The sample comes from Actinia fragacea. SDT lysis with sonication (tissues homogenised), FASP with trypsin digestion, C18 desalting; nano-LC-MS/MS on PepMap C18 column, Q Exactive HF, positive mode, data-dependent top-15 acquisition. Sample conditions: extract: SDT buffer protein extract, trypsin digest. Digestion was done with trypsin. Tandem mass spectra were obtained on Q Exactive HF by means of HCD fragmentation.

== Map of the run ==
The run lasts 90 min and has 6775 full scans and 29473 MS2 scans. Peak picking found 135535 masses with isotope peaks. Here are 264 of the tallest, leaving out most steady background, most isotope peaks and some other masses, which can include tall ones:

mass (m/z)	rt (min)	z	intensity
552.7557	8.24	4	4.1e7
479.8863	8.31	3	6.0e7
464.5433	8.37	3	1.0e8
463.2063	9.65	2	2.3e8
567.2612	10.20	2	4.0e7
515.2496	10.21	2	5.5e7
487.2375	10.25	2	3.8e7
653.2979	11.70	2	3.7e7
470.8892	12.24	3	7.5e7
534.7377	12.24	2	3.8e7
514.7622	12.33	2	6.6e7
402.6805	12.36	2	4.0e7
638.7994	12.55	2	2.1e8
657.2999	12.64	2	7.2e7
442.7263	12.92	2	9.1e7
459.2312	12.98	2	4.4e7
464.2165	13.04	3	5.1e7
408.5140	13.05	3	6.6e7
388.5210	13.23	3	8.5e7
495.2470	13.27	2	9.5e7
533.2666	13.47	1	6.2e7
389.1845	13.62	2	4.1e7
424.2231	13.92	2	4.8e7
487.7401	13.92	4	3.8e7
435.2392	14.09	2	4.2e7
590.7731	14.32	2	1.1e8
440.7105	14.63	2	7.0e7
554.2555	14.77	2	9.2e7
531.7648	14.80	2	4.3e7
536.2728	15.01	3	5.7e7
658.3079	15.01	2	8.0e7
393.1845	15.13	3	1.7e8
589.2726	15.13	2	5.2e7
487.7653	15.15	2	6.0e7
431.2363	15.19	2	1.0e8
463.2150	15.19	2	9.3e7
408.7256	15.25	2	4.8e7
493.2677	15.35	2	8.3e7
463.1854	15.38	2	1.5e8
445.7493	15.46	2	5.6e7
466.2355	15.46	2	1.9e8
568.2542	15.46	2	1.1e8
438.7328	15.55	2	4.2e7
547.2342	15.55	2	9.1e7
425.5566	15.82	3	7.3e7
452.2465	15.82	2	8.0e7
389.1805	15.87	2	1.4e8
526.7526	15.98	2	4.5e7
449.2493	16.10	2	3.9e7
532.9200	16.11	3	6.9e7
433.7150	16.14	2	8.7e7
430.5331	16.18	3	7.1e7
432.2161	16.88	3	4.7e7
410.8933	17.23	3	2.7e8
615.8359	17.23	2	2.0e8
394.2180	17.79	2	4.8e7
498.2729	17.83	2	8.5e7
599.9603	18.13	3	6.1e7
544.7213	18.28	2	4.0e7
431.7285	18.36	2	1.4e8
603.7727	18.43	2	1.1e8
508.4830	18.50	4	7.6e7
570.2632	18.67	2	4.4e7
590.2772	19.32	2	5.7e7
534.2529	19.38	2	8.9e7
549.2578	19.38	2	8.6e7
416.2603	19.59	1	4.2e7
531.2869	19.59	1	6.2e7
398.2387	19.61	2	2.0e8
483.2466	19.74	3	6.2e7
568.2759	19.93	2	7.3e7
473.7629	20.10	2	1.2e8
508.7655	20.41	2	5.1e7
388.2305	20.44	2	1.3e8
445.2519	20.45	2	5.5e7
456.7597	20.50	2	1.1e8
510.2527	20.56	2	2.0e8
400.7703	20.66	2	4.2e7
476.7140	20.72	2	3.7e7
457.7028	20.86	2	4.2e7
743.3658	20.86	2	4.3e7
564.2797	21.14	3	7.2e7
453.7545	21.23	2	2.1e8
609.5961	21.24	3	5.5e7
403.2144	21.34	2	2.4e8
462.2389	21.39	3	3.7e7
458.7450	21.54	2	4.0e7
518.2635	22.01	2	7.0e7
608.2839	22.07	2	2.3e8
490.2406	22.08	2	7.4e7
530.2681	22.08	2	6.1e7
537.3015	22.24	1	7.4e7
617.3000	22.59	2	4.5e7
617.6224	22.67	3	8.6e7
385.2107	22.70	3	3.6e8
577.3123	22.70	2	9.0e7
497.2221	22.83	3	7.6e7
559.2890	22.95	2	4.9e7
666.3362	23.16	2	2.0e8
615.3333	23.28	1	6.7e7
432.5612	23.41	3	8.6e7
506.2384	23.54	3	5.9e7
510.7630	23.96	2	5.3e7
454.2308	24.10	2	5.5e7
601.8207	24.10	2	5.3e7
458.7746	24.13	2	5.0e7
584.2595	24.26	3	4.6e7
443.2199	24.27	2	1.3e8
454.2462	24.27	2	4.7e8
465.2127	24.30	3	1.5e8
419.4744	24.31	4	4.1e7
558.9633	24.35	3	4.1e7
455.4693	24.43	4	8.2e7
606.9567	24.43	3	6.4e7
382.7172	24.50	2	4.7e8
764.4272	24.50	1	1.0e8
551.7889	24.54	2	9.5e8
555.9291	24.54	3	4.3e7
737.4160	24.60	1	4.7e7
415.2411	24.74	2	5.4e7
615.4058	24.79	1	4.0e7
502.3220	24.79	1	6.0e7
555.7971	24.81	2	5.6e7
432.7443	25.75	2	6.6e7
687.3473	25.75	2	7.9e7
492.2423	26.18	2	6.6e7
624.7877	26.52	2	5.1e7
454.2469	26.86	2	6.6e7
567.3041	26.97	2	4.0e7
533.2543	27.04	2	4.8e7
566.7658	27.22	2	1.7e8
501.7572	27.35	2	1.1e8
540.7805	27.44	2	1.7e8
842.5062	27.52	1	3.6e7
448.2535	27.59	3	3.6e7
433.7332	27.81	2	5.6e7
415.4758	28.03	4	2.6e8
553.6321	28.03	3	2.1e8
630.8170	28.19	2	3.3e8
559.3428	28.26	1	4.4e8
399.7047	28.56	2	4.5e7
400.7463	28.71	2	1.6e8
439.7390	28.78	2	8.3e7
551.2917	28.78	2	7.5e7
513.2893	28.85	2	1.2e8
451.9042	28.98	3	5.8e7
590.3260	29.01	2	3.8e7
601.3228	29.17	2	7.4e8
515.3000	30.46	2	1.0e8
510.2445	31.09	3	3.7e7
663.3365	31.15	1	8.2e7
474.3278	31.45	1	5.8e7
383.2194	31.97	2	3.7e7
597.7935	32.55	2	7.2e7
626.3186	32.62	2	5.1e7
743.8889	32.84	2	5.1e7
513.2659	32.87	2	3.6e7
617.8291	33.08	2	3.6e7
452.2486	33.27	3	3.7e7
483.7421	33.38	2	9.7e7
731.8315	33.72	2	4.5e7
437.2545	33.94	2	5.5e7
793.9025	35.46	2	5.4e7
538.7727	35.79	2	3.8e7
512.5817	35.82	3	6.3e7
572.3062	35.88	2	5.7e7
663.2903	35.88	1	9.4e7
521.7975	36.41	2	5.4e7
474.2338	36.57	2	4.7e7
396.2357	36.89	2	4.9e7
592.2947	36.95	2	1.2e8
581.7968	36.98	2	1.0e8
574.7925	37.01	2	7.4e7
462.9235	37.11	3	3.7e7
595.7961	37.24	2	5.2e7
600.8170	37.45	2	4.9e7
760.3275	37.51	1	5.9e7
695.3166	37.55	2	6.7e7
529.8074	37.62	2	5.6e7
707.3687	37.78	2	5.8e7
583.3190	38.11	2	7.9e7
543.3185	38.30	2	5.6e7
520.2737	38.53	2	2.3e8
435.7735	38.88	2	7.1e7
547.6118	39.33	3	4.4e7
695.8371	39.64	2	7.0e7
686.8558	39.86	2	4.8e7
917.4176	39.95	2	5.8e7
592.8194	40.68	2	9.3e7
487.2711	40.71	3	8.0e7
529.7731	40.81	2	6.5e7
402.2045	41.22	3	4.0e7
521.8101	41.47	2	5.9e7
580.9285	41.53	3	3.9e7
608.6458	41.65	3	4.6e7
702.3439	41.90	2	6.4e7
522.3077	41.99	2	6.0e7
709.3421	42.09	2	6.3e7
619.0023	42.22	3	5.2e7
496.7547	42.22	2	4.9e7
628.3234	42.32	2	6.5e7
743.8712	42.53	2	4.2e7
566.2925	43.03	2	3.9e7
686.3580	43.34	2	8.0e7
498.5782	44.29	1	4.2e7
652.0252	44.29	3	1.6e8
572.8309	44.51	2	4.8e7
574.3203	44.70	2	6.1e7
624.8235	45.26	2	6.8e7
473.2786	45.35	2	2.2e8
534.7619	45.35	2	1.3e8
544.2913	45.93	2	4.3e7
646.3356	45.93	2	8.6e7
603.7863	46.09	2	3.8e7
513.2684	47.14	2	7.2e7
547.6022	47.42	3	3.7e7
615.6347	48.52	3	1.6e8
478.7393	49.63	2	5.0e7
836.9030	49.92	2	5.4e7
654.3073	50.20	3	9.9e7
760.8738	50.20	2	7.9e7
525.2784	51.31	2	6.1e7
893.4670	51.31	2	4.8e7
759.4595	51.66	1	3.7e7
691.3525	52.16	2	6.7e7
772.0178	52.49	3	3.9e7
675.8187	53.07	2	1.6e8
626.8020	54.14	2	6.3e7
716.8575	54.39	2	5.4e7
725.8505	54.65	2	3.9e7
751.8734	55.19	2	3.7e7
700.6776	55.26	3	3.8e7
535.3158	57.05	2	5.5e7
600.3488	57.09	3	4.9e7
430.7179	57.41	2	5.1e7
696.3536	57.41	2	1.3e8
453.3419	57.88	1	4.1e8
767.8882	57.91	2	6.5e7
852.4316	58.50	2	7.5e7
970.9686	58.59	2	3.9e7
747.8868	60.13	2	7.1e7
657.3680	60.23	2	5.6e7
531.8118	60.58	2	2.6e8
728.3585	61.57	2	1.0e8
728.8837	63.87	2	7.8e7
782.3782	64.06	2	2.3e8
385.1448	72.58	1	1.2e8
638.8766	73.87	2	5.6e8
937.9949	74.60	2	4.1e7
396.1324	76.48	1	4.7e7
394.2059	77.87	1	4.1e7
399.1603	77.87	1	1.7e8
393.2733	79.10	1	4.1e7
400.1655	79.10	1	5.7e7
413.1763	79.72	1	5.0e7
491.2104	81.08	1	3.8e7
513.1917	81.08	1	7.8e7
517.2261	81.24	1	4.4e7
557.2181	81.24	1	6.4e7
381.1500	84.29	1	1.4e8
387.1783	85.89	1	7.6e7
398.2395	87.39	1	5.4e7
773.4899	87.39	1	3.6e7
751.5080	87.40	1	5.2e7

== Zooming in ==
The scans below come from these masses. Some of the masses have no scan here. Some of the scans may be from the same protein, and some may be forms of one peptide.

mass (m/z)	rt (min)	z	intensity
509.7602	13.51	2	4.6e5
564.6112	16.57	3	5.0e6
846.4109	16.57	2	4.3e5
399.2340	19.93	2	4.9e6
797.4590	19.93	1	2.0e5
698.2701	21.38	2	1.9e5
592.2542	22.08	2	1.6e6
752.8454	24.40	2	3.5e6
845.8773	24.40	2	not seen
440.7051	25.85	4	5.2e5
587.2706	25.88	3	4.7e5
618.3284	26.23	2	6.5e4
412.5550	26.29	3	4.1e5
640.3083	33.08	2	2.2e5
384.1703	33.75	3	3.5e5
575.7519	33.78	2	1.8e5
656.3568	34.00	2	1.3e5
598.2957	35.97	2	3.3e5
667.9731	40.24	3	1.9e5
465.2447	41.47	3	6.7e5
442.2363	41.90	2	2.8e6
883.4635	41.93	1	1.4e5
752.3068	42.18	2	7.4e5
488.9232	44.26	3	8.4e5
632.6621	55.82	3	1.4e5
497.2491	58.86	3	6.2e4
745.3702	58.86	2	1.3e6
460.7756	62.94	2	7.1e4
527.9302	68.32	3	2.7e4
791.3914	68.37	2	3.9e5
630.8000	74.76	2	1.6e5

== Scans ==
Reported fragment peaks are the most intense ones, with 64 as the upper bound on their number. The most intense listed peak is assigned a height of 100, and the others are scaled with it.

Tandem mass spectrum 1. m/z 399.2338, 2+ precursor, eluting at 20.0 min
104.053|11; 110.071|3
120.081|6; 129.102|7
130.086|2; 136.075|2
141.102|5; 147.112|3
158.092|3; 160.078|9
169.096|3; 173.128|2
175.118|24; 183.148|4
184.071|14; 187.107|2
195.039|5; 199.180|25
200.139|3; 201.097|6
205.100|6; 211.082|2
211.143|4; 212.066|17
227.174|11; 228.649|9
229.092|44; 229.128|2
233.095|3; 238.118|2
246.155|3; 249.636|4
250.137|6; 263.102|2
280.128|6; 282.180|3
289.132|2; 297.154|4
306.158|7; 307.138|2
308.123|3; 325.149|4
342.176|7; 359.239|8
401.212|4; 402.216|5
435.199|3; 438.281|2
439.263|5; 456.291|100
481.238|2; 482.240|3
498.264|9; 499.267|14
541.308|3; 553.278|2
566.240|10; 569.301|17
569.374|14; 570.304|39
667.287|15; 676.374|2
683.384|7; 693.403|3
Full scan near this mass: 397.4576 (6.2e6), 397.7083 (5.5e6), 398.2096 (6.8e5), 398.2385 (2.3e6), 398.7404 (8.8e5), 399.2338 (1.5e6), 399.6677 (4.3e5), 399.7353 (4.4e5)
Peptide call: INNPIAR (confidence 0.90)
From: glutathione transferase (LOC116306869, A0A6P8J063, Actinia tenebrosa)
Peak labels: 175.118 = y1; 246.155 = y2; 359.239 = y3; 456.291 = y4; 228.649 = y4++; 342.176 = b3; 158.092 = y1-NH3; 229.128 = y2-NH3; 438.281 = y4-H2O; 439.263 = y4-NH3; 325.149 = b3-NH3; 200.139 = a2; 282.180 = internal PIA

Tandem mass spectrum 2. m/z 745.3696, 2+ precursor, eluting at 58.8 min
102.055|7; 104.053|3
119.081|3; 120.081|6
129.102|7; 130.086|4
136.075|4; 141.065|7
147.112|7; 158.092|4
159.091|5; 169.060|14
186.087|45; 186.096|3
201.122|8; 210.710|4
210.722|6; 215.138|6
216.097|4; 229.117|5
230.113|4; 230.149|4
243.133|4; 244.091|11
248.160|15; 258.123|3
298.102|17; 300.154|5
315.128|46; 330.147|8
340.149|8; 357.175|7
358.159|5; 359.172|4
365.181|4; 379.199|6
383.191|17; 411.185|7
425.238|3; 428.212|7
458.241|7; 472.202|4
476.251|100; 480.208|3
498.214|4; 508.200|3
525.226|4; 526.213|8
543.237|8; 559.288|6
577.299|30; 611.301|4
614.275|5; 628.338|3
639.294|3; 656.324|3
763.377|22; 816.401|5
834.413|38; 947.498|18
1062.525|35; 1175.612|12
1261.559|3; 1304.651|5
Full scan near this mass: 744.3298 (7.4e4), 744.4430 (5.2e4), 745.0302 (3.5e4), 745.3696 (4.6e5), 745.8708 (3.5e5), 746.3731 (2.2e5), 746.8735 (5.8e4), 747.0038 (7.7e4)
Peptide call: ANELDIAWTPMTK (confidence 0.99)
From: Fibronectin type III domain-containing protein-like (LOC116286544, A0A6P8GZP3, Actinia tenebrosa)
Peak labels: 147.112 = y1; 248.160 = y2; 379.199 = y3; 476.251 = y4; 577.299 = y5; 763.377 = y6; 834.413 = y7; 947.498 = y8; 1062.525 = y9; 1175.612 = y10; 1304.651 = y11; 186.087 = b2; 315.128 = b3; 428.212 = b4; 543.237 = b5; 656.324 = b6; 129.102 = y1-H2O; 130.086 = y1-NH3; 230.149 = y2-H2O; 458.241 = y4-H2O; 559.288 = y5-H2O; 816.401 = y7-H2O; 169.060 = b2-NH3; 298.102 = b3-NH3; 411.185 = b4-NH3; 525.226 = b5-H2O; 526.213 = b5-NH3; 639.294 = b6-NH3; 158.092 = a2; 201.122 = internal LD-CO; 215.138 = internal EL-CO; 216.097 = internal NE-CO; 229.117 = internal LD; 243.133 = internal EL; 244.091 = internal NE; 258.123 = internal AW; 300.154 = internal DIA; 330.147 = internal TPM; 340.149 = internal ELD-H2O; 357.175 = internal NEL; 358.159 = internal ELD; 359.172 = internal AWT; 472.202 = internal NELD; 102.055 = imm E; 104.053 = imm M; 159.091 = imm W

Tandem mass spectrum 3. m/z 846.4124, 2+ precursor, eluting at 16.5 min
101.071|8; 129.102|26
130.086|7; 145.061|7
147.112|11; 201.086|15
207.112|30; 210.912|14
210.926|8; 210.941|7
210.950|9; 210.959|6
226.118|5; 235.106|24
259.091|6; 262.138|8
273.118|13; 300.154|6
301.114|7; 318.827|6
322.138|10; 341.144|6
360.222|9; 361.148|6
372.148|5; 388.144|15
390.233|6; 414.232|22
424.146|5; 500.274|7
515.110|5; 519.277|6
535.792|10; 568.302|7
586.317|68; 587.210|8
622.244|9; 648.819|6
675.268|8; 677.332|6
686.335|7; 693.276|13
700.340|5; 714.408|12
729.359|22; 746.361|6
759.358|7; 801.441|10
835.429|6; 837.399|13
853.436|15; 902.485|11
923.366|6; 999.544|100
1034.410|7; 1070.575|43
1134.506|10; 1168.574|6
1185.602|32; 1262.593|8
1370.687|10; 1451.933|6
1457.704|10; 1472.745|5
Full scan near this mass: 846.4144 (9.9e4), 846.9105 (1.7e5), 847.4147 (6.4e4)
Peptide call: SFSGQDAPTSKPENVK (confidence 0.99)
From: Fibronectin type III domain-containing protein-like (LOC116286544, A0A6P8GZP3, Actinia tenebrosa)
Peak labels: 147.112 = y1; 360.222 = y3; 586.317 = y5; 714.408 = y6; 801.441 = y7; 902.485 = y8; 999.544 = y9; 500.274 = y9++; 1070.575 = y10; 535.792 = y10++; 1185.602 = y11; 1370.687 = y13; 1457.704 = y14; 729.359 = y14++; 235.106 = b2; 322.138 = b3; 622.244 = b6; 693.276 = b7; 129.102 = y1-H2O; 130.086 = y1-NH3; 568.302 = y5-H2O; 1168.574 = y11-NH3; 648.819 = y12-NH3++; 677.332 = y13-NH3++; 361.148 = b4-H2O; 675.268 = b7-H2O; 207.112 = a2; 837.399 = p-H2O++; 145.061 = internal SG; 273.118 = internal SGQ; 301.114 = internal GQD; 341.144 = internal PEN; 372.148 = internal GQDA; 388.144 = internal SGQD; 414.232 = internal PTSK; 101.071 = imm Q

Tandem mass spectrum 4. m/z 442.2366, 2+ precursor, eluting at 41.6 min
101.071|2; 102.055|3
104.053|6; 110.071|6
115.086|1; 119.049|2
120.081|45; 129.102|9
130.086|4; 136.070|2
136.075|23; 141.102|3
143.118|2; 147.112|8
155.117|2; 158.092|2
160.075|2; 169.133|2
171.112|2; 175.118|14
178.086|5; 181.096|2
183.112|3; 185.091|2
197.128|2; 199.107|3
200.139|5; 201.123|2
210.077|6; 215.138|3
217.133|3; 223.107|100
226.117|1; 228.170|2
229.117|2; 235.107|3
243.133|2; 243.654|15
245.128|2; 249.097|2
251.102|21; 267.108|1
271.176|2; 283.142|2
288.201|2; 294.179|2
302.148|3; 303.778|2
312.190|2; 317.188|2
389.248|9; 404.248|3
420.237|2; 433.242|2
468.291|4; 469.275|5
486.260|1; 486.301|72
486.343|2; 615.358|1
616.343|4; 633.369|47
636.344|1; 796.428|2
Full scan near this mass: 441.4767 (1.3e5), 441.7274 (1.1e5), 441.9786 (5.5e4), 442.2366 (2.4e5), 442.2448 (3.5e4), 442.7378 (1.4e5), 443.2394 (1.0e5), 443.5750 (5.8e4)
Peptide call: SYFPTLR (confidence 0.99)
From: Gelsolin-like protein 1 (LOC116300248, A0A6P8IA26, Actinia tenebrosa)
Peak labels: 175.118 = y1; 288.201 = y2; 389.248 = y3; 486.301 = y4; 243.654 = y4++; 633.369 = y5; 317.188 = y5++; 796.428 = y6; 251.102 = b2; 158.092 = y1-NH3; 271.176 = y2-NH3; 468.291 = y4-H2O; 469.275 = y4-NH3; 615.358 = y5-H2O; 616.343 = y5-NH3; 223.107 = a2; 171.112 = internal PT-CO; 181.096 = internal PT-H2O; 197.128 = internal TL-H2O; 199.107 = internal PT; 215.138 = internal TL; 217.133 = internal FP-CO; 245.128 = internal FP; 294.179 = internal PTL-H2O; 312.190 = internal PTL; 120.081 = imm F; 136.075 = imm Y

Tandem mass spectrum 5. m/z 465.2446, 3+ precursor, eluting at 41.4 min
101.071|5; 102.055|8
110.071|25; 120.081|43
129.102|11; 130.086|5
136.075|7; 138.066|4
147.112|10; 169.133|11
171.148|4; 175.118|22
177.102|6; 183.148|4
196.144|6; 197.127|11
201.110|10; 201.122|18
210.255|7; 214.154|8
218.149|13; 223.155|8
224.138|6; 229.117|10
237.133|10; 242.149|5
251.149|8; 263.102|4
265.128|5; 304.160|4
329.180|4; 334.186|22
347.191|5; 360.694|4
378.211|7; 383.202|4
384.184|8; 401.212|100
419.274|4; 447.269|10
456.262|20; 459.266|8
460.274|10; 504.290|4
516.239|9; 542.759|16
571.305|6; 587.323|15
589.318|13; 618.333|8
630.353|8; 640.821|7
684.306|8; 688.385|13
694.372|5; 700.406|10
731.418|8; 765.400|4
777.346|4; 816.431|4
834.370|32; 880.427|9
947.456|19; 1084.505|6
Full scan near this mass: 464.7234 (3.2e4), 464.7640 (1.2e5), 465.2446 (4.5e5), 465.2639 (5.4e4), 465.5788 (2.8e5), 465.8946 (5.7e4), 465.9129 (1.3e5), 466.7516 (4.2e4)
Peptide call: LPVHIGNFDPER (confidence 0.99)
From: Uncharacterized protein LOC116298000 (LOC116298000, A0A6P8IBK4, Actinia tenebrosa)
Peak labels: 175.118 = y1; 304.160 = y2; 401.212 = y3; 201.110 = y3++; 516.239 = y4; 777.346 = y6; 834.370 = y7; 947.456 = y8; 1084.505 = y9; 542.759 = y9++; 640.821 = y11++; 447.269 = b4; 224.138 = b4++; 731.418 = b7; 383.202 = y3-H2O; 384.184 = y3-NH3; 183.148 = a2; 419.274 = a4; 169.133 = internal PV-CO; 197.127 = internal PV; 223.155 = internal HI-CO; 237.133 = internal VH; 251.149 = internal HI; 263.102 = internal FD; 334.186 = internal PVH; 504.290 = internal PVHIG; 618.333 = internal PVHIGN; 102.055 = imm E; 110.071 = imm H; 120.081 = imm F

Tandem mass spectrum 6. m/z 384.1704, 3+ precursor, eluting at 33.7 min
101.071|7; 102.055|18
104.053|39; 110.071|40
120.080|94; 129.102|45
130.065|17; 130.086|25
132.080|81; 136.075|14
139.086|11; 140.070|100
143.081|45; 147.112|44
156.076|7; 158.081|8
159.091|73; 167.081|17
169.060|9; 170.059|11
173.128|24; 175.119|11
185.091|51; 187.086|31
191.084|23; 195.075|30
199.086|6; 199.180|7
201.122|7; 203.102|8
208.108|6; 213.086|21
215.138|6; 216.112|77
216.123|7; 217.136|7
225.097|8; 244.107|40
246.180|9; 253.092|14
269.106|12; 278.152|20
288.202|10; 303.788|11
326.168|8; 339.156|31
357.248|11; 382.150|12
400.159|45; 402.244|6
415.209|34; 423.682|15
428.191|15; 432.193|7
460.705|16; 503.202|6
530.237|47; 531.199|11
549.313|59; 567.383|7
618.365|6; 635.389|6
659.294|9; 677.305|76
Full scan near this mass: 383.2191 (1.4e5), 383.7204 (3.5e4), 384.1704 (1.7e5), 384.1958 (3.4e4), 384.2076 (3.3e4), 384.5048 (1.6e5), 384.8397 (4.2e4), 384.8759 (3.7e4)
Peptide call: ETGWFDHMK (confidence 0.99)
From: Fibronectin type III domain-containing protein-like (LOC116286544, A0A6P8GZP3, Actinia tenebrosa)
Peak labels: 147.112 = y1; 278.152 = y2; 415.209 = y3; 208.108 = y3++; 530.237 = y4; 677.305 = y5; 339.156 = y5++; 432.193 = y6++; 460.705 = y7++; 129.102 = y1-H2O; 130.086 = y1-NH3; 659.294 = y5-H2O; 423.682 = y6-NH3++; 213.086 = b2-H2O; 102.055 = a1; 203.102 = a2; 400.159 = internal FDH; 531.199 = internal FDHM; 104.053 = imm M; 110.071 = imm H; 120.080 = imm F; 159.091 = imm W

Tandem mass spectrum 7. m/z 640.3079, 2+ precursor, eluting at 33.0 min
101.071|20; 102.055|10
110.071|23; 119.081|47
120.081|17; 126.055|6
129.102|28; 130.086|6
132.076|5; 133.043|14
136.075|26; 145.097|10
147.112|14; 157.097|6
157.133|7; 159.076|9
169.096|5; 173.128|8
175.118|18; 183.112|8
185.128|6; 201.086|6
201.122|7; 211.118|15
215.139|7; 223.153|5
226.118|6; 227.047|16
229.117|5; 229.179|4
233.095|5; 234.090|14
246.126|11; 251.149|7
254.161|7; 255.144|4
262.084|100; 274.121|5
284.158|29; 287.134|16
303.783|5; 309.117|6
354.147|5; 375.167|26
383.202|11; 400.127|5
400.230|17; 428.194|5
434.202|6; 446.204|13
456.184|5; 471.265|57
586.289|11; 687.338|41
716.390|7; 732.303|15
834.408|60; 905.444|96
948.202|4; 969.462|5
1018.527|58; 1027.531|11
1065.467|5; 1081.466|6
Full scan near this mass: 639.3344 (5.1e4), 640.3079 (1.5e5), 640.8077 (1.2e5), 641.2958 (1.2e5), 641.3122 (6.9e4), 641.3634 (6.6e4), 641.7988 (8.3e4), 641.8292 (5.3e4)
Peptide call: TC(cam)IAFTDAPQR (confidence 0.99)
From: Fibronectin type III domain-containing protein-like (LOC116286544, A0A6P8GZP3, Actinia tenebrosa)
Peak labels: 175.118 = y1; 400.230 = y3; 471.265 = y4; 586.289 = y5; 687.338 = y6; 834.408 = y7; 905.444 = y8; 1018.527 = y9; 262.084 = b2; 375.167 = b3; 446.204 = b4; 383.202 = y3-NH3; 428.194 = b4-H2O; 234.090 = a2; 157.133 = internal IA-CO; 169.096 = internal AP; 185.128 = internal IA; 226.118 = internal PQ; 246.126 = internal C(cam)I-CO; 274.121 = internal C(cam)I; 101.071 = imm Q; 120.081 = imm F; 133.043 = imm C(cam)

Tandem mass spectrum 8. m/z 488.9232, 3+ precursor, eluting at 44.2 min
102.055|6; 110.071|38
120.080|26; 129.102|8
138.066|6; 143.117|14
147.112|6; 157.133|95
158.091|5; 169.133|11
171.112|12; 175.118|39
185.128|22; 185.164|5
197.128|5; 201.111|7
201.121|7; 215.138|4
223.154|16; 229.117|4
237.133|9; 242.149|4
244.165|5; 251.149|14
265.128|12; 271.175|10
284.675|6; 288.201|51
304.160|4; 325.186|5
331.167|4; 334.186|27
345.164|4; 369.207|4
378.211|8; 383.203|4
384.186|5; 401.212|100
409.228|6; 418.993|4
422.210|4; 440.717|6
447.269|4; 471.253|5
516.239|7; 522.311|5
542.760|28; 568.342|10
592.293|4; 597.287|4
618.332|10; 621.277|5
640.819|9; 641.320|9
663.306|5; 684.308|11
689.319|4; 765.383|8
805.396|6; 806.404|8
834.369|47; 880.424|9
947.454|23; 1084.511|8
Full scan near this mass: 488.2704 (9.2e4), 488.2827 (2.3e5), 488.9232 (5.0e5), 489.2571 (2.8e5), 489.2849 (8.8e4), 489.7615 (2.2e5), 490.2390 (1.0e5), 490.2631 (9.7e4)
Compared with scan 5, this peptide measures about 71.04 Da heavier. Recurring here: scan 5's y3, y3++, y4, y7, y8, y9, y9++ and y11++.
Peptide call: ALPVHIGNFDPER (confidence 0.99)
From: Uncharacterized protein LOC116298000 (LOC116298000, A0A6P8IBK4, Actinia tenebrosa)
Peak labels: 175.118 = y1; 304.160 = y2; 401.212 = y3; 201.111 = y3++; 516.239 = y4; 663.306 = y5; 834.369 = y7; 947.454 = y8; 1084.511 = y9; 542.760 = y9++; 592.293 = y10++; 640.819 = y11++; 185.128 = b2; 158.091 = y1-NH3; 383.203 = y3-H2O; 384.186 = y3-NH3; 157.133 = a2; 143.117 = internal IG-CO; 169.133 = internal PV-CO; 171.112 = internal IG; 197.128 = internal PV; 223.154 = internal HI-CO; 237.133 = internal VH; 251.149 = internal HI; 334.186 = internal PVH; 422.210 = internal HIGN; 447.269 = internal LPVH; 618.332 = internal PVHIGN; 102.055 = imm E; 110.071 = imm H; 120.080 = imm F; 641.320 = y11++ isotope

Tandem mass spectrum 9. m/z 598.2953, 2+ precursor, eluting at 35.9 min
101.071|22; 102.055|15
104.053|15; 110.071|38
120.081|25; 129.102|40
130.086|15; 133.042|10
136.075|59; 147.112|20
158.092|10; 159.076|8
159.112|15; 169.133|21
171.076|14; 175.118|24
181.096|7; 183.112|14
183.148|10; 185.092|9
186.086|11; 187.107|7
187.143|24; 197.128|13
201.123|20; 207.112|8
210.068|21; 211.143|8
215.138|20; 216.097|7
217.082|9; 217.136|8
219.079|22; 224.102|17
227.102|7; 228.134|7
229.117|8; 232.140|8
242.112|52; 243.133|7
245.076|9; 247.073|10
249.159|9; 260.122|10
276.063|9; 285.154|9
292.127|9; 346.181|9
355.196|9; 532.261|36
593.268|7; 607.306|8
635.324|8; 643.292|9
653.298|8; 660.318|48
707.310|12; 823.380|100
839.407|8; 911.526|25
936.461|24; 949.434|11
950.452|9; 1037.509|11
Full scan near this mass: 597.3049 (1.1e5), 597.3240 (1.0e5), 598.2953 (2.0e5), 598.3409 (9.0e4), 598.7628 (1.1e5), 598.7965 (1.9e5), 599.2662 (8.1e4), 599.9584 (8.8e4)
Peptide call: GTTLYQWNGR (confidence 0.99)
From: Gelsolin-like protein 1 (LOC116300248, A0A6P8IA26, Actinia tenebrosa)
Peak labels: 175.118 = y1; 232.140 = y2; 346.181 = y3; 532.261 = y4; 660.318 = y5; 823.380 = y6; 936.461 = y7; 1037.509 = y8; 159.076 = b2; 260.122 = b3; 158.092 = y1-NH3; 643.292 = y5-NH3; 242.112 = b3-H2O; 355.196 = b4-H2O; 101.071 = imm Q; 136.075 = imm Y

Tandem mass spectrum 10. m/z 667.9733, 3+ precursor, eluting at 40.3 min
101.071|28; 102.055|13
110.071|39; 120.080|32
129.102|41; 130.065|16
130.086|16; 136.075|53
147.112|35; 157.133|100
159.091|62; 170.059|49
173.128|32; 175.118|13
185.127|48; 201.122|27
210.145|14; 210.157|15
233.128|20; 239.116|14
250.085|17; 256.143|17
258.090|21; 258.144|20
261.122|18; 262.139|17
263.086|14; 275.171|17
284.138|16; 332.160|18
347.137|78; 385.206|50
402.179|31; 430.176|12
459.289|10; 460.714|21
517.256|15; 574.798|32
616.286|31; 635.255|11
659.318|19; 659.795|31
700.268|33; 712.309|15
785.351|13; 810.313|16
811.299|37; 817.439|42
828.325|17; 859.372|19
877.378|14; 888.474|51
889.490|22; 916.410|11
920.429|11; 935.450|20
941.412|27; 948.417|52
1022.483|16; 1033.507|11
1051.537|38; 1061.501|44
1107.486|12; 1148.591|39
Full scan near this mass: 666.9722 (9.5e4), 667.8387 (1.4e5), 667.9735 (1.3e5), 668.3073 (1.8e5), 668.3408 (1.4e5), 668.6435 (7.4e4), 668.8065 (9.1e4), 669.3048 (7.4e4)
Peptide call: ALEYGHNYLIQTDHPC(cam)A (confidence 0.99)
From: Gelsolin-like protein 1 (LOC116300248, A0A6P8IA26, Actinia tenebrosa)
Peak labels: 250.085 = y2; 347.137 = y3; 700.268 = y6; 828.325 = y7; 941.412 = y8; 185.127 = b2; 785.351 = b7; 948.417 = b8; 1061.501 = b9; 810.313 = y7-H2O; 811.299 = y7-NH3; 157.133 = a2; 1033.507 = a9; 101.071 = imm Q; 102.055 = imm E; 110.071 = imm H; 136.075 = imm Y

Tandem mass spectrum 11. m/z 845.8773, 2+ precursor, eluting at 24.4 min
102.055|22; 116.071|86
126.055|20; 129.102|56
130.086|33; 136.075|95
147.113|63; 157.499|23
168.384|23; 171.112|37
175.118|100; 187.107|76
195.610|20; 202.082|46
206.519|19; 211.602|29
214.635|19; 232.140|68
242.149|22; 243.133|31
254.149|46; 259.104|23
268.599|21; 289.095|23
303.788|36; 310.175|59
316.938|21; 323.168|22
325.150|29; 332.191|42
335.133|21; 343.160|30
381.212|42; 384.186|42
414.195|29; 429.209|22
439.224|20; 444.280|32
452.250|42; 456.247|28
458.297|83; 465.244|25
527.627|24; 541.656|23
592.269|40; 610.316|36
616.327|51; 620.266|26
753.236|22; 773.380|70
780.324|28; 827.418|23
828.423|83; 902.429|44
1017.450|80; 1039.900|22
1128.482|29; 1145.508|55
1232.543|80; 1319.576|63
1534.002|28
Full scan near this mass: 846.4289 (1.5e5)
Peptide call: IGSNSSQDEYGTAAYK (confidence 0.99)
From: Gelsolin-like protein 1 (LOC116300248, A0A6P8IA26, Actinia tenebrosa)
Peak labels: 147.113 = y1; 310.175 = y2; 381.212 = y3; 452.250 = y4; 610.316 = y6; 773.380 = y7; 902.429 = y8; 1017.450 = y9; 1145.508 = y10; 1232.543 = y11; 1319.576 = y12; 171.112 = b2; 129.102 = y1-H2O; 130.086 = y1-NH3; 1128.482 = y10-NH3; 259.104 = internal GSN; 102.055 = imm E; 136.075 = imm Y

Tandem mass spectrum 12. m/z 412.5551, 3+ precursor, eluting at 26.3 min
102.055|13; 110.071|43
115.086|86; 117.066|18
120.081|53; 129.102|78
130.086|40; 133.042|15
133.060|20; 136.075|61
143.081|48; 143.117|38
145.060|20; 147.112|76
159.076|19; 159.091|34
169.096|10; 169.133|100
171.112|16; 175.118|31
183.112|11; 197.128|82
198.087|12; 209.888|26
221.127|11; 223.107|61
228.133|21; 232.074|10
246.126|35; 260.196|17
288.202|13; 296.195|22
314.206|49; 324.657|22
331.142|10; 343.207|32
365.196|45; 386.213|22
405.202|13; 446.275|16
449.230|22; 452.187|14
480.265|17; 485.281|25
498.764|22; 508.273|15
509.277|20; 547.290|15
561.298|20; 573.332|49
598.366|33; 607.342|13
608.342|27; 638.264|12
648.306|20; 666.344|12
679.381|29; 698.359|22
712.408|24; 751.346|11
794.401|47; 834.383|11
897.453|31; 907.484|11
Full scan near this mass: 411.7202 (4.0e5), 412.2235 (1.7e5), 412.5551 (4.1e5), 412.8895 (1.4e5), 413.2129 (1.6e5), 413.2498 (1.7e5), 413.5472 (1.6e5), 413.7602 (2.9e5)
Peptide call: AAPVAQHDWLK (confidence 0.99)
From: Fibronectin type III domain-containing protein-like (LOC116286544, A0A6P8GZP3, Actinia tenebrosa)
Peak labels: 147.112 = y1; 260.196 = y2; 446.275 = y3; 561.298 = y4; 698.359 = y5; 897.453 = y7; 449.230 = y7++; 498.764 = y8++; 547.290 = y9++; 365.196 = y9+++; 143.081 = b2; 129.102 = y1-H2O; 130.086 = y1-NH3; 405.202 = y6-NH3++; 115.086 = a2; 452.187 = internal AQHD; 648.306 = internal PVAQHD; 110.071 = imm H; 159.091 = imm W

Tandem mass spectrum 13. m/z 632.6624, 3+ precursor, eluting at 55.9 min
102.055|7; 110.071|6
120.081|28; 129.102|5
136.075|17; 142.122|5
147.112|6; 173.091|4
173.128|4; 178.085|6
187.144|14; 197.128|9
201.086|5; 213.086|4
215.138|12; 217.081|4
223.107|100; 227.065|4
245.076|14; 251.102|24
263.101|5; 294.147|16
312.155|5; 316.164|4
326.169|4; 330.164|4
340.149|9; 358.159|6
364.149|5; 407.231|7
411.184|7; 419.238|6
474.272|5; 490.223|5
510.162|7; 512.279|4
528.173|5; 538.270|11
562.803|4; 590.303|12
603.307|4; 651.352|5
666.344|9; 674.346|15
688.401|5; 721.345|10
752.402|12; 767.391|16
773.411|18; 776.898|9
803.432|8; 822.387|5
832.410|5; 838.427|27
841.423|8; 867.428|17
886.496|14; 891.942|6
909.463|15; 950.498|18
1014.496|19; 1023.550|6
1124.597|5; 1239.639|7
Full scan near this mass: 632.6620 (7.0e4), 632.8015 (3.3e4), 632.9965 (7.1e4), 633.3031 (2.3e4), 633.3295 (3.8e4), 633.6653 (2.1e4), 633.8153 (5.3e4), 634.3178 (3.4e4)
Peptide call: LTEAEIDTHLVAIAERD (confidence 0.99)
From: Proteasome subunit alpha type (LOC116294897, A0A6P8HSN0, Actinia tenebrosa)
Peak labels: 490.223 = y4; 603.307 = y5; 674.346 = y6; 773.411 = y7; 886.496 = y8; 1023.550 = y9; 512.279 = y9++; 1124.597 = y10; 562.803 = y10++; 1239.639 = y11; 776.898 = y14++; 841.423 = y15++; 891.942 = y16++; 215.138 = b2; 832.410 = y15-H2O++; 197.128 = b2-H2O; 326.169 = b3-H2O; 187.144 = a2; 312.155 = internal IDT-H2O; 330.164 = internal IDT; 340.149 = internal EID-H2O; 358.159 = internal EID; 102.055 = imm E; 110.071 = imm H
Further peaks fit a co-eluting peptide: SYFDTIMIM(ox)K (2+, m/z 632.80): 147.112 = y1; 251.102 = b2; 294.147 = y2; 407.231 = y3; 538.270 = y4; 651.352 = y5; 752.402 = y6; 867.428 = y7; 1014.496 = y8

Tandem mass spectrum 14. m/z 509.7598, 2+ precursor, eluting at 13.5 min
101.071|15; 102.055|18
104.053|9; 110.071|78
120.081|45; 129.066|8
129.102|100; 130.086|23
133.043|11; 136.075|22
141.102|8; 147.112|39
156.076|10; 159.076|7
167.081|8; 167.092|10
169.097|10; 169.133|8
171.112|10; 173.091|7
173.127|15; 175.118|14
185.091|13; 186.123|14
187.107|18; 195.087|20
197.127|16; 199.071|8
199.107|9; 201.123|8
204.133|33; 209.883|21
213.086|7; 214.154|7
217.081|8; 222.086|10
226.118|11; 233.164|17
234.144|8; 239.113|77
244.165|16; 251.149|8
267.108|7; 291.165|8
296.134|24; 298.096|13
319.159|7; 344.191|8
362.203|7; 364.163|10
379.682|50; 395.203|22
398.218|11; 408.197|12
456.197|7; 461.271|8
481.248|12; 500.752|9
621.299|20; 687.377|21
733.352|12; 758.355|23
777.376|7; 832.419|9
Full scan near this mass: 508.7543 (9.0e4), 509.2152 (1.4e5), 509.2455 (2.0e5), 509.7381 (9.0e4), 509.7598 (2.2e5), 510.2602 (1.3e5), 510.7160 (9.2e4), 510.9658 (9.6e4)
Peptide call: FLHC(cam)VASGK (confidence 0.99)
From: Fibronectin type III domain-containing protein-like (LOC116286544, A0A6P8GZP3, Actinia tenebrosa)
Peak labels: 147.112 = y1; 204.133 = y2; 291.165 = y3; 362.203 = y4; 461.271 = y5; 621.299 = y6; 758.355 = y7; 379.682 = y7++; 398.218 = b3; 408.197 = b7++; 129.102 = y1-H2O; 130.086 = y1-NH3; 186.123 = y2-H2O; 187.107 = y2-NH3; 344.191 = y4-H2O; 173.091 = y4-NH3++; 233.164 = a2; 500.752 = p-H2O++; 110.071 = imm H; 120.081 = imm F; 133.043 = imm C(cam)

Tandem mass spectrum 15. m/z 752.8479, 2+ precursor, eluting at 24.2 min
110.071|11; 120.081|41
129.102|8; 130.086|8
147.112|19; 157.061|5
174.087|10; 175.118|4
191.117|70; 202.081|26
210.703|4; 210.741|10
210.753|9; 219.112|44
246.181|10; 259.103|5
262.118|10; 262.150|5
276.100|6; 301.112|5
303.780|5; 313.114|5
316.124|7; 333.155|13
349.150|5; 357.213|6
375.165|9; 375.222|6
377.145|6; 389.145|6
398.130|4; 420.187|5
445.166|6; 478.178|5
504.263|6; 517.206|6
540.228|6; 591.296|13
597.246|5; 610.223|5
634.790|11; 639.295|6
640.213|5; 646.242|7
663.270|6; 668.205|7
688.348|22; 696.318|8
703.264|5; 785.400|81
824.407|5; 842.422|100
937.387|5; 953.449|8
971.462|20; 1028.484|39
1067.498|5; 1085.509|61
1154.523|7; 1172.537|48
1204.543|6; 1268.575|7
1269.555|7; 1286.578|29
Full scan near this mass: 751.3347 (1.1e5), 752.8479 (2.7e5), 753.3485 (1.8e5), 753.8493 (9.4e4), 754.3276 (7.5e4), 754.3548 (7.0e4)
Peptide call: AFNSGGEGPPSEEVK (confidence 0.99)
From: Fibronectin type III domain-containing protein-like (LOC116286544, A0A6P8GZP3, Actinia tenebrosa)
Peak labels: 147.112 = y1; 246.181 = y2; 375.222 = y3; 504.263 = y4; 591.296 = y5; 688.348 = y6; 785.400 = y7; 842.422 = y8; 971.462 = y9; 1028.484 = y10; 1085.509 = y11; 1172.537 = y12; 1286.578 = y13; 219.112 = b2; 333.155 = b3; 420.187 = b4; 663.270 = b7; 129.102 = y1-H2O; 130.086 = y1-NH3; 357.213 = y3-H2O; 824.407 = y8-H2O; 953.449 = y9-H2O; 1067.498 = y11-H2O; 1154.523 = y12-H2O; 1268.575 = y13-H2O; 1269.555 = y13-NH3; 634.790 = y13-H2O++; 316.124 = b3-NH3; 517.206 = b6-NH3; 646.242 = b7-NH3; 703.264 = b8-NH3; 191.117 = a2; 174.087 = internal NS-CO; 202.081 = internal NS; 259.103 = internal NSG; 262.118 = internal FN; 301.112 = internal GGEG; 349.150 = internal FNS; 540.228 = internal PPSEE; 639.295 = internal PPSEEV; 120.081 = imm F

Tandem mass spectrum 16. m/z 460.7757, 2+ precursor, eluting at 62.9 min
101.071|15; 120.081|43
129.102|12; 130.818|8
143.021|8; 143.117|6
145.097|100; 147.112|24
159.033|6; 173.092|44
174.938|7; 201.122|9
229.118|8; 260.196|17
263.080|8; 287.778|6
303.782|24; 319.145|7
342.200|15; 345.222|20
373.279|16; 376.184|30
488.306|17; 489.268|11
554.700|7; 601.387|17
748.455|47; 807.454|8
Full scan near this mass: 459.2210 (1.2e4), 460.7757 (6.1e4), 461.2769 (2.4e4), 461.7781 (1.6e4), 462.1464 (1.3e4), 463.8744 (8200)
Peptide call: TAFLDLLK (confidence 0.99)
From: RRP15-like protein (LOC116295861, A0A6P8HWC4, Actinia tenebrosa)
Peak labels: 147.112 = y1; 260.196 = y2; 373.279 = y3; 488.306 = y4; 601.387 = y5; 748.455 = y6; 173.092 = b2; 129.102 = y1-H2O; 145.097 = a2; 201.122 = internal LD-CO; 229.118 = internal LD; 342.200 = internal LDL; 376.184 = internal FLD; 489.268 = internal FLDL; 120.081 = imm F

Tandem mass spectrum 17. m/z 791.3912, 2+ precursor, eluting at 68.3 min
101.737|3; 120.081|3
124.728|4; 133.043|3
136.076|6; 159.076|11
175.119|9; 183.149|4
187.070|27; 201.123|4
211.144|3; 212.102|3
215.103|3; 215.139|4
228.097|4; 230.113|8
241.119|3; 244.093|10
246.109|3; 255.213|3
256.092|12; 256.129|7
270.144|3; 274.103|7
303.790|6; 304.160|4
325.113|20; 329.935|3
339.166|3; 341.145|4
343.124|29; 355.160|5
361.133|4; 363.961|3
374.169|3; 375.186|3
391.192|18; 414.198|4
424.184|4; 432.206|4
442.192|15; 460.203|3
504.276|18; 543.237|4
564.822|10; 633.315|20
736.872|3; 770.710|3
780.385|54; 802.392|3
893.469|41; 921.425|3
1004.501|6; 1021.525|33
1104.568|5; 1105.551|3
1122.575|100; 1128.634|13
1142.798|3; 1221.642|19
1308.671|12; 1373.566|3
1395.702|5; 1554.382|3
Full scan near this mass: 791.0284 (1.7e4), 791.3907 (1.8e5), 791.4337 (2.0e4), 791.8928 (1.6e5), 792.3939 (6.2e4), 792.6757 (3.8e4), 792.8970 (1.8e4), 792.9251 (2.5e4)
Peptide call: DASSVTQLFELSER (confidence 0.99)
From: Proteasome subunit alpha type (LOC116294897, A0A6P8HSN0, Actinia tenebrosa)
Peak labels: 175.119 = y1; 304.160 = y2; 391.192 = y3; 504.276 = y4; 633.315 = y5; 780.385 = y6; 893.469 = y7; 1021.525 = y8; 1122.575 = y9; 1221.642 = y10; 1308.671 = y11; 1395.702 = y12; 187.070 = b2; 274.103 = b3; 361.133 = b4; 460.203 = b5; 802.392 = b8; 374.169 = y3-NH3; 1004.501 = y8-NH3; 1104.568 = y9-H2O; 1105.551 = y9-NH3; 256.092 = b3-H2O; 343.124 = b4-H2O; 442.192 = b5-H2O; 543.237 = b6-H2O; 159.076 = a2; 246.109 = a3; 432.206 = a5; 201.123 = internal VT; 212.102 = internal TQ-H2O; 230.113 = internal TQ; 375.186 = internal SSVT; 120.081 = imm F

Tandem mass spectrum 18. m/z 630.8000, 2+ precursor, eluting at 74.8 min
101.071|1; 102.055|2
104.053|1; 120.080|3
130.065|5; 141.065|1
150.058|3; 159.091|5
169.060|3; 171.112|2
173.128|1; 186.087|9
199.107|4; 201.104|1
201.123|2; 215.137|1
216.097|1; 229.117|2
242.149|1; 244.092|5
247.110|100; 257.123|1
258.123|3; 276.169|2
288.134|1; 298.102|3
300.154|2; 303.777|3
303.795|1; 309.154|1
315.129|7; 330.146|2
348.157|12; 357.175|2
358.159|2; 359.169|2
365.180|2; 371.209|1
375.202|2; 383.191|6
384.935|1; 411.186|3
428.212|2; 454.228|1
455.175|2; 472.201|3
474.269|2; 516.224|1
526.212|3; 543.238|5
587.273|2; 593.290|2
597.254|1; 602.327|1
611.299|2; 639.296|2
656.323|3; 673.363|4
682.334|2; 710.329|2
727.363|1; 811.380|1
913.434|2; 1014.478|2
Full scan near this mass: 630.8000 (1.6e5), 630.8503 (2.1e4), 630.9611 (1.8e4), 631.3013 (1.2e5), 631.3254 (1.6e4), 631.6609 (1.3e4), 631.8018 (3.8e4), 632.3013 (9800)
Against scan 2, the neutral mass is about 229.14 Da lighter. The peaks in common include that scan's b2, b3, b4, b5 and b6. Moved by the same mass: scan 2's y3 to 150.058 (y1 here), y4 to 247.110 (y2 here), y5 to 348.157 (y3 here).
Peptide call: ANELDIAWTPM (confidence 0.99)
From: Fibronectin type III domain-containing protein-like (LOC116286544, A0A6P8GZP3, Actinia tenebrosa)
Peak labels: 150.058 = y1; 247.110 = y2; 348.157 = y3; 186.087 = b2; 315.129 = b3; 428.212 = b4; 543.238 = b5; 656.323 = b6; 727.363 = b7; 913.434 = b8; 1014.478 = b9; 330.146 = y3-H2O; 516.224 = y4-H2O; 169.060 = b2-NH3; 298.102 = b3-NH3; 411.186 = b4-NH3; 526.212 = b5-NH3; 639.296 = b6-NH3; 710.329 = b7-NH3; 171.112 = internal TP-CO; 199.107 = internal TP; 201.123 = internal LD-CO; 216.097 = internal NE-CO; 229.117 = internal LD; 244.092 = internal NE; 258.123 = internal AW; 288.134 = internal WT; 300.154 = internal DIA; 357.175 = internal NEL; 358.159 = internal ELD; 359.169 = internal AWT; 371.209 = internal IAW; 472.201 = internal NELD; 102.055 = imm E; 104.053 = imm M; 159.091 = imm W

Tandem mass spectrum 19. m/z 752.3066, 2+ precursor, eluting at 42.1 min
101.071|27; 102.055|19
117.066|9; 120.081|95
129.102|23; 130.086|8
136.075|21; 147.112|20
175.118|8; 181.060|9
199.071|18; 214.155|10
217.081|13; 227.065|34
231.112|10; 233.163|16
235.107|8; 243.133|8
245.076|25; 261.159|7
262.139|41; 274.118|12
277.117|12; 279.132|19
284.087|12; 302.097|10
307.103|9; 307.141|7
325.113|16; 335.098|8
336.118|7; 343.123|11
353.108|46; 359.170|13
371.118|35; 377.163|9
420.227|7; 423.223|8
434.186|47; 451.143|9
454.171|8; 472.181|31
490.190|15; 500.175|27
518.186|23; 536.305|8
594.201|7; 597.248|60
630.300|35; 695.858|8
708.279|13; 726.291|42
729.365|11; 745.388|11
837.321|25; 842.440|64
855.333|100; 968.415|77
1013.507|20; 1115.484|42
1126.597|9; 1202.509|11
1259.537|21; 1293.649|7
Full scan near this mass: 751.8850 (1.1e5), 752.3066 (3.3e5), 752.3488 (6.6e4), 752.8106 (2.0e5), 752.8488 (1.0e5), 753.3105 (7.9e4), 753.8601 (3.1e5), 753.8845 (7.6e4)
Peptide call: EDGSFIEEYGDDK (confidence 0.99)
From: Fibronectin type III domain-containing protein-like (LOC116286544, A0A6P8GZP3, Actinia tenebrosa)
Peak labels: 147.112 = y1; 262.139 = y2; 377.163 = y3; 434.186 = y4; 597.248 = y5; 726.291 = y6; 855.333 = y7; 968.415 = y8; 1115.484 = y9; 1202.509 = y10; 1259.537 = y11; 245.076 = b2; 302.097 = b3; 129.102 = y1-H2O; 130.086 = y1-NH3; 708.279 = y6-H2O; 837.321 = y7-H2O; 227.065 = b2-H2O; 284.087 = b3-H2O; 371.118 = b4-H2O; 518.186 = b5-H2O; 102.055 = a1; 217.081 = a2; 233.163 = internal FI-CO; 235.107 = internal SF; 243.133 = internal IE; 261.159 = internal FI; 336.118 = internal YGD; 451.143 = internal YGDD; 120.081 = imm F; 136.075 = imm Y

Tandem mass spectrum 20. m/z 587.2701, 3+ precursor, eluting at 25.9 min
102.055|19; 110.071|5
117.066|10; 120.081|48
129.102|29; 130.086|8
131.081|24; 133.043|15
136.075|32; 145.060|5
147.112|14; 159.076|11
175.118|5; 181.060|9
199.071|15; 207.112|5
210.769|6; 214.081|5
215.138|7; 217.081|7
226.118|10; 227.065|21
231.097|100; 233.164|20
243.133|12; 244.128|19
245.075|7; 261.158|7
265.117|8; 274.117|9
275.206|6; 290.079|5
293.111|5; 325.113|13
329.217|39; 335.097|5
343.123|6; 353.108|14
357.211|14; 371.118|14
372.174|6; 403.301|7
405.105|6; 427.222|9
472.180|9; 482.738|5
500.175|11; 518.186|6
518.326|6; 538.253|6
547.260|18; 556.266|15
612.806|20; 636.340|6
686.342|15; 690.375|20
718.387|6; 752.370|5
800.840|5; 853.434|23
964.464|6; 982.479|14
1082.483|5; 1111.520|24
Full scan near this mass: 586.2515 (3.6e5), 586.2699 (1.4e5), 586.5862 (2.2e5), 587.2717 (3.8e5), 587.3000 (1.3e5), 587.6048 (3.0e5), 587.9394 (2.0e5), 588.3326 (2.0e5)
Compared with scan 19, this peptide measures about 256.19 Da heavier. The peaks in common include scan 19's b2 and y1. Shifted by that mass: that scan's y2 to 518.326 (y4 here), y4 to 690.375 (y6 here), y5 to 853.434 (y7 here), y6 to 982.479 (y8 here), y7 to 1111.520 (y9 here).
Peptide call: EDGSFIEEYGDDKKK (confidence 0.99)
From: Fibronectin type III domain-containing protein-like (LOC116286544, A0A6P8GZP3, Actinia tenebrosa)
Peak labels: 147.112 = y1; 275.206 = y2; 403.301 = y3; 518.326 = y4; 690.375 = y6; 853.434 = y7; 427.222 = y7++; 982.479 = y8; 1111.520 = y9; 556.266 = y9++; 612.806 = y10++; 686.342 = y11++; 245.075 = b2; 129.102 = y1-H2O; 130.086 = y1-NH3; 964.464 = y8-H2O; 482.738 = y8-H2O++; 547.260 = y9-H2O++; 227.065 = b2-H2O; 371.118 = b4-H2O; 518.186 = b5-H2O; 102.055 = a1; 217.081 = a2; 117.066 = internal GS-CO; 145.060 = internal GS; 215.138 = internal IE-CO; 233.164 = internal FI-CO; 243.133 = internal IE; 244.128 = internal DK; 261.158 = internal FI; 265.117 = internal EY-CO; 293.111 = internal EY; 372.174 = internal IEE; 120.081 = imm F; 136.075 = imm Y

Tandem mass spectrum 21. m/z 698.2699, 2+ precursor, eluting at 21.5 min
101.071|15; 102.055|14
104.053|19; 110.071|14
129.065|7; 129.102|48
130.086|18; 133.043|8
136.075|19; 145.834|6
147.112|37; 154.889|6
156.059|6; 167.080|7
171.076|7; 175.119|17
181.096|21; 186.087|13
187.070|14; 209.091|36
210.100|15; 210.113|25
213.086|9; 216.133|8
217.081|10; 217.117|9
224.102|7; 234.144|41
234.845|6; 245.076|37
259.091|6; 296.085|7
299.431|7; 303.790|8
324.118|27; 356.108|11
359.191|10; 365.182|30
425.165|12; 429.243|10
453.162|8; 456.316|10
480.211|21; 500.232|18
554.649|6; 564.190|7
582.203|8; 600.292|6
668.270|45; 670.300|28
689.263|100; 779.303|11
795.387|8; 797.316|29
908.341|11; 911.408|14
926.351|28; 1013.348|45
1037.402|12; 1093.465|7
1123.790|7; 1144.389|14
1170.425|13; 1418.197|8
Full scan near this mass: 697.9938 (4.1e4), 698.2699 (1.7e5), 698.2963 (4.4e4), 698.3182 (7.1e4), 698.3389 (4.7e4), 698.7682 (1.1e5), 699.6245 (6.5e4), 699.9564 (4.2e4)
Peptide call: QPDEEEGMDMSK (confidence 0.99)
From: Fibronectin type III domain-containing protein-like (LOC116286544, A0A6P8GZP3, Actinia tenebrosa)
Peak labels: 147.112 = y1; 234.144 = y2; 365.182 = y3; 480.211 = y4; 668.270 = y6; 797.316 = y7; 926.351 = y8; 1170.425 = y10; 129.102 = y1-H2O; 130.086 = y1-NH3; 216.133 = y2-H2O; 217.117 = y2-NH3; 779.303 = y7-H2O; 908.341 = y8-H2O; 209.091 = b2-NH3; 324.118 = b3-NH3; 453.162 = b4-NH3; 582.203 = b5-NH3; 1013.348 = b9-H2O; 1144.389 = b10-H2O; 101.071 = a1; 689.263 = p-H2O++; 187.070 = internal EG; 213.086 = internal PD; 217.081 = internal DE-CO; 245.076 = internal DE; 259.091 = internal EE; 102.055 = imm E; 104.053 = imm M

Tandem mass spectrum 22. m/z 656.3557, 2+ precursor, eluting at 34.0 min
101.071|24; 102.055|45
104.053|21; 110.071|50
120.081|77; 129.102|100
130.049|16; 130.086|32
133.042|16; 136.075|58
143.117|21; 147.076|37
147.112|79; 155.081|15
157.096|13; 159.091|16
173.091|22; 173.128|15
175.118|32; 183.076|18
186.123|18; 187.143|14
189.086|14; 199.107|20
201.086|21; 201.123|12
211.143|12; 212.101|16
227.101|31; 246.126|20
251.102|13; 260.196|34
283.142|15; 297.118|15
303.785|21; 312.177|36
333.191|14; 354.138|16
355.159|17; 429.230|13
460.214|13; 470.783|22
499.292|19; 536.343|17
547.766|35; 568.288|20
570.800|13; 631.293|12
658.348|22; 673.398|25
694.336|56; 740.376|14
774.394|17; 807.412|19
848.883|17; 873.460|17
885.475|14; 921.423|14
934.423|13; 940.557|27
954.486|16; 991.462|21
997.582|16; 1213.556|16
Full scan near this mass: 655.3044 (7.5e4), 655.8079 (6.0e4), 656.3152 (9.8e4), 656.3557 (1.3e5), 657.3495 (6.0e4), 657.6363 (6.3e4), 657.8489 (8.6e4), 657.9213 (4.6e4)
Peptide call: EANGPGLHYILK (confidence 0.99)
From: Fibronectin type III domain-containing protein-like (LOC116286544, A0A6P8GZP3, Actinia tenebrosa)
Peak labels: 147.112 = y1; 260.196 = y2; 536.343 = y4; 673.398 = y5; 940.557 = y8; 470.783 = y8++; 997.582 = y9; 499.292 = y9++; 201.086 = b2; 129.102 = y1-H2O; 130.086 = y1-NH3; 183.076 = b2-H2O; 297.118 = b3-H2O; 354.138 = b4-H2O; 921.423 = b9-H2O; 102.055 = a1; 173.091 = a2; 212.101 = internal GPG; 568.288 = internal PGLHY; 110.071 = imm H; 136.075 = imm Y

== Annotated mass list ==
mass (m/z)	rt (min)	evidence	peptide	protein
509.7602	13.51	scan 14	FLHC(cam)VASGK	Fibronectin type III domain-containing protein-like (A0A6P8GZP3)
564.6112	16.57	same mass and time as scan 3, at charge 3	SFSGQDAPTSKPENVK	Fibronectin type III domain-containing protein-like (A0A6P8GZP3)
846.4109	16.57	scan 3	SFSGQDAPTSKPENVK	Fibronectin type III domain-containing protein-like (A0A6P8GZP3)
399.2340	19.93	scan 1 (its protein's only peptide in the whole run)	INNPIAR	glutathione transferase (A0A6P8J063) (rests on one peptide)
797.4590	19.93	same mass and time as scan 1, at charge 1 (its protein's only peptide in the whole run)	INNPIAR	glutathione transferase (A0A6P8J063) (rests on one peptide)
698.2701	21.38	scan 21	QPDEEEGMDMSK	Fibronectin type III domain-containing protein-like (A0A6P8GZP3)
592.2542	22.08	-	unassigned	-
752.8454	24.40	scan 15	AFNSGGEGPPSEEVK	Fibronectin type III domain-containing protein-like (A0A6P8GZP3)
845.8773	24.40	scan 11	IGSNSSQDEYGTAAYK	Gelsolin-like protein 1 (A0A6P8IA26)
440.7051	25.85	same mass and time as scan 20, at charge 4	EDGSFIEEYGDDKKK	Fibronectin type III domain-containing protein-like (A0A6P8GZP3)
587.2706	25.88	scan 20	EDGSFIEEYGDDKKK	Fibronectin type III domain-containing protein-like (A0A6P8GZP3)
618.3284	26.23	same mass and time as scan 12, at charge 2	AAPVAQHDWLK	Fibronectin type III domain-containing protein-like (A0A6P8GZP3)
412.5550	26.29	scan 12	AAPVAQHDWLK	Fibronectin type III domain-containing protein-like (A0A6P8GZP3)
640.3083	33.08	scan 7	TC(cam)IAFTDAPQR	Fibronectin type III domain-containing protein-like (A0A6P8GZP3)
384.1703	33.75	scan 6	ETGWFDHMK	Fibronectin type III domain-containing protein-like (A0A6P8GZP3)
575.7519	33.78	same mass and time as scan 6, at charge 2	ETGWFDHMK	Fibronectin type III domain-containing protein-like (A0A6P8GZP3)
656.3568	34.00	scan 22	EANGPGLHYILK	Fibronectin type III domain-containing protein-like (A0A6P8GZP3)
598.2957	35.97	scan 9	GTTLYQWNGR	Gelsolin-like protein 1 (A0A6P8IA26)
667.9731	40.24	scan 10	ALEYGHNYLIQTDHPC(cam)A	Gelsolin-like protein 1 (A0A6P8IA26)
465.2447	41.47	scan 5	LPVHIGNFDPER	Uncharacterized protein LOC116298000 (A0A6P8IBK4)
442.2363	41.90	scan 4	SYFPTLR	Gelsolin-like protein 1 (A0A6P8IA26)
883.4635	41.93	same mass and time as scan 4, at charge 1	SYFPTLR	Gelsolin-like protein 1 (A0A6P8IA26)
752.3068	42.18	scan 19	EDGSFIEEYGDDK	Fibronectin type III domain-containing protein-like (A0A6P8GZP3)
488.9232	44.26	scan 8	ALPVHIGNFDPER	Uncharacterized protein LOC116298000 (A0A6P8IBK4)
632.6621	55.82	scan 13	LTEAEIDTHLVAIAERD	Proteasome subunit alpha type (A0A6P8HSN0)
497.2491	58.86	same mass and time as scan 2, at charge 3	ANELDIAWTPMTK	Fibronectin type III domain-containing protein-like (A0A6P8GZP3)
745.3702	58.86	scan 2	ANELDIAWTPMTK	Fibronectin type III domain-containing protein-like (A0A6P8GZP3)
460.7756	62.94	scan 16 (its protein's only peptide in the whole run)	TAFLDLLK	RRP15-like protein (A0A6P8HWC4) (rests on one peptide)
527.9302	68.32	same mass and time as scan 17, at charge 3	DASSVTQLFELSER	Proteasome subunit alpha type (A0A6P8HSN0)
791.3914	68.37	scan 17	DASSVTQLFELSER	Proteasome subunit alpha type (A0A6P8HSN0)
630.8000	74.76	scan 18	ANELDIAWTPM	Fibronectin type III domain-containing protein-like (A0A6P8GZP3)

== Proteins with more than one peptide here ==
- Scans 2, 3, 6, 7, 12, 14, 15, 18, 19, 20, 21 and 22: 12 peptides of Fibronectin type III domain-containing protein-like (LOC116286544, A0A6P8GZP3, Actinia tenebrosa). These scans cover residues 263-271, 467-477, 606-616, 746-758, 760-771, 829-844, 926-940, 1098-1106, 1207-1218 and 1255-1269 of its 1283 residues.
- Scans 4, 9, 10 and 11: 4 peptides of Gelsolin-like protein 1 (LOC116300248, A0A6P8IA26, Actinia tenebrosa). These scans cover residues 98-113, 141-147, 203-212 and 331-347 of its 366 residues.
- Scans 5 and 8: 2 peptides of Uncharacterized protein LOC116298000 (LOC116298000, A0A6P8IBK4, Actinia tenebrosa). These scans cover residues 160-172 of its 234 residues.
- Scans 13 and 17: 2 peptides of Proteasome subunit alpha type (LOC116294897, A0A6P8HSN0, Actinia tenebrosa). These scans cover residues 62-75 and 230-246 of its 246 residues.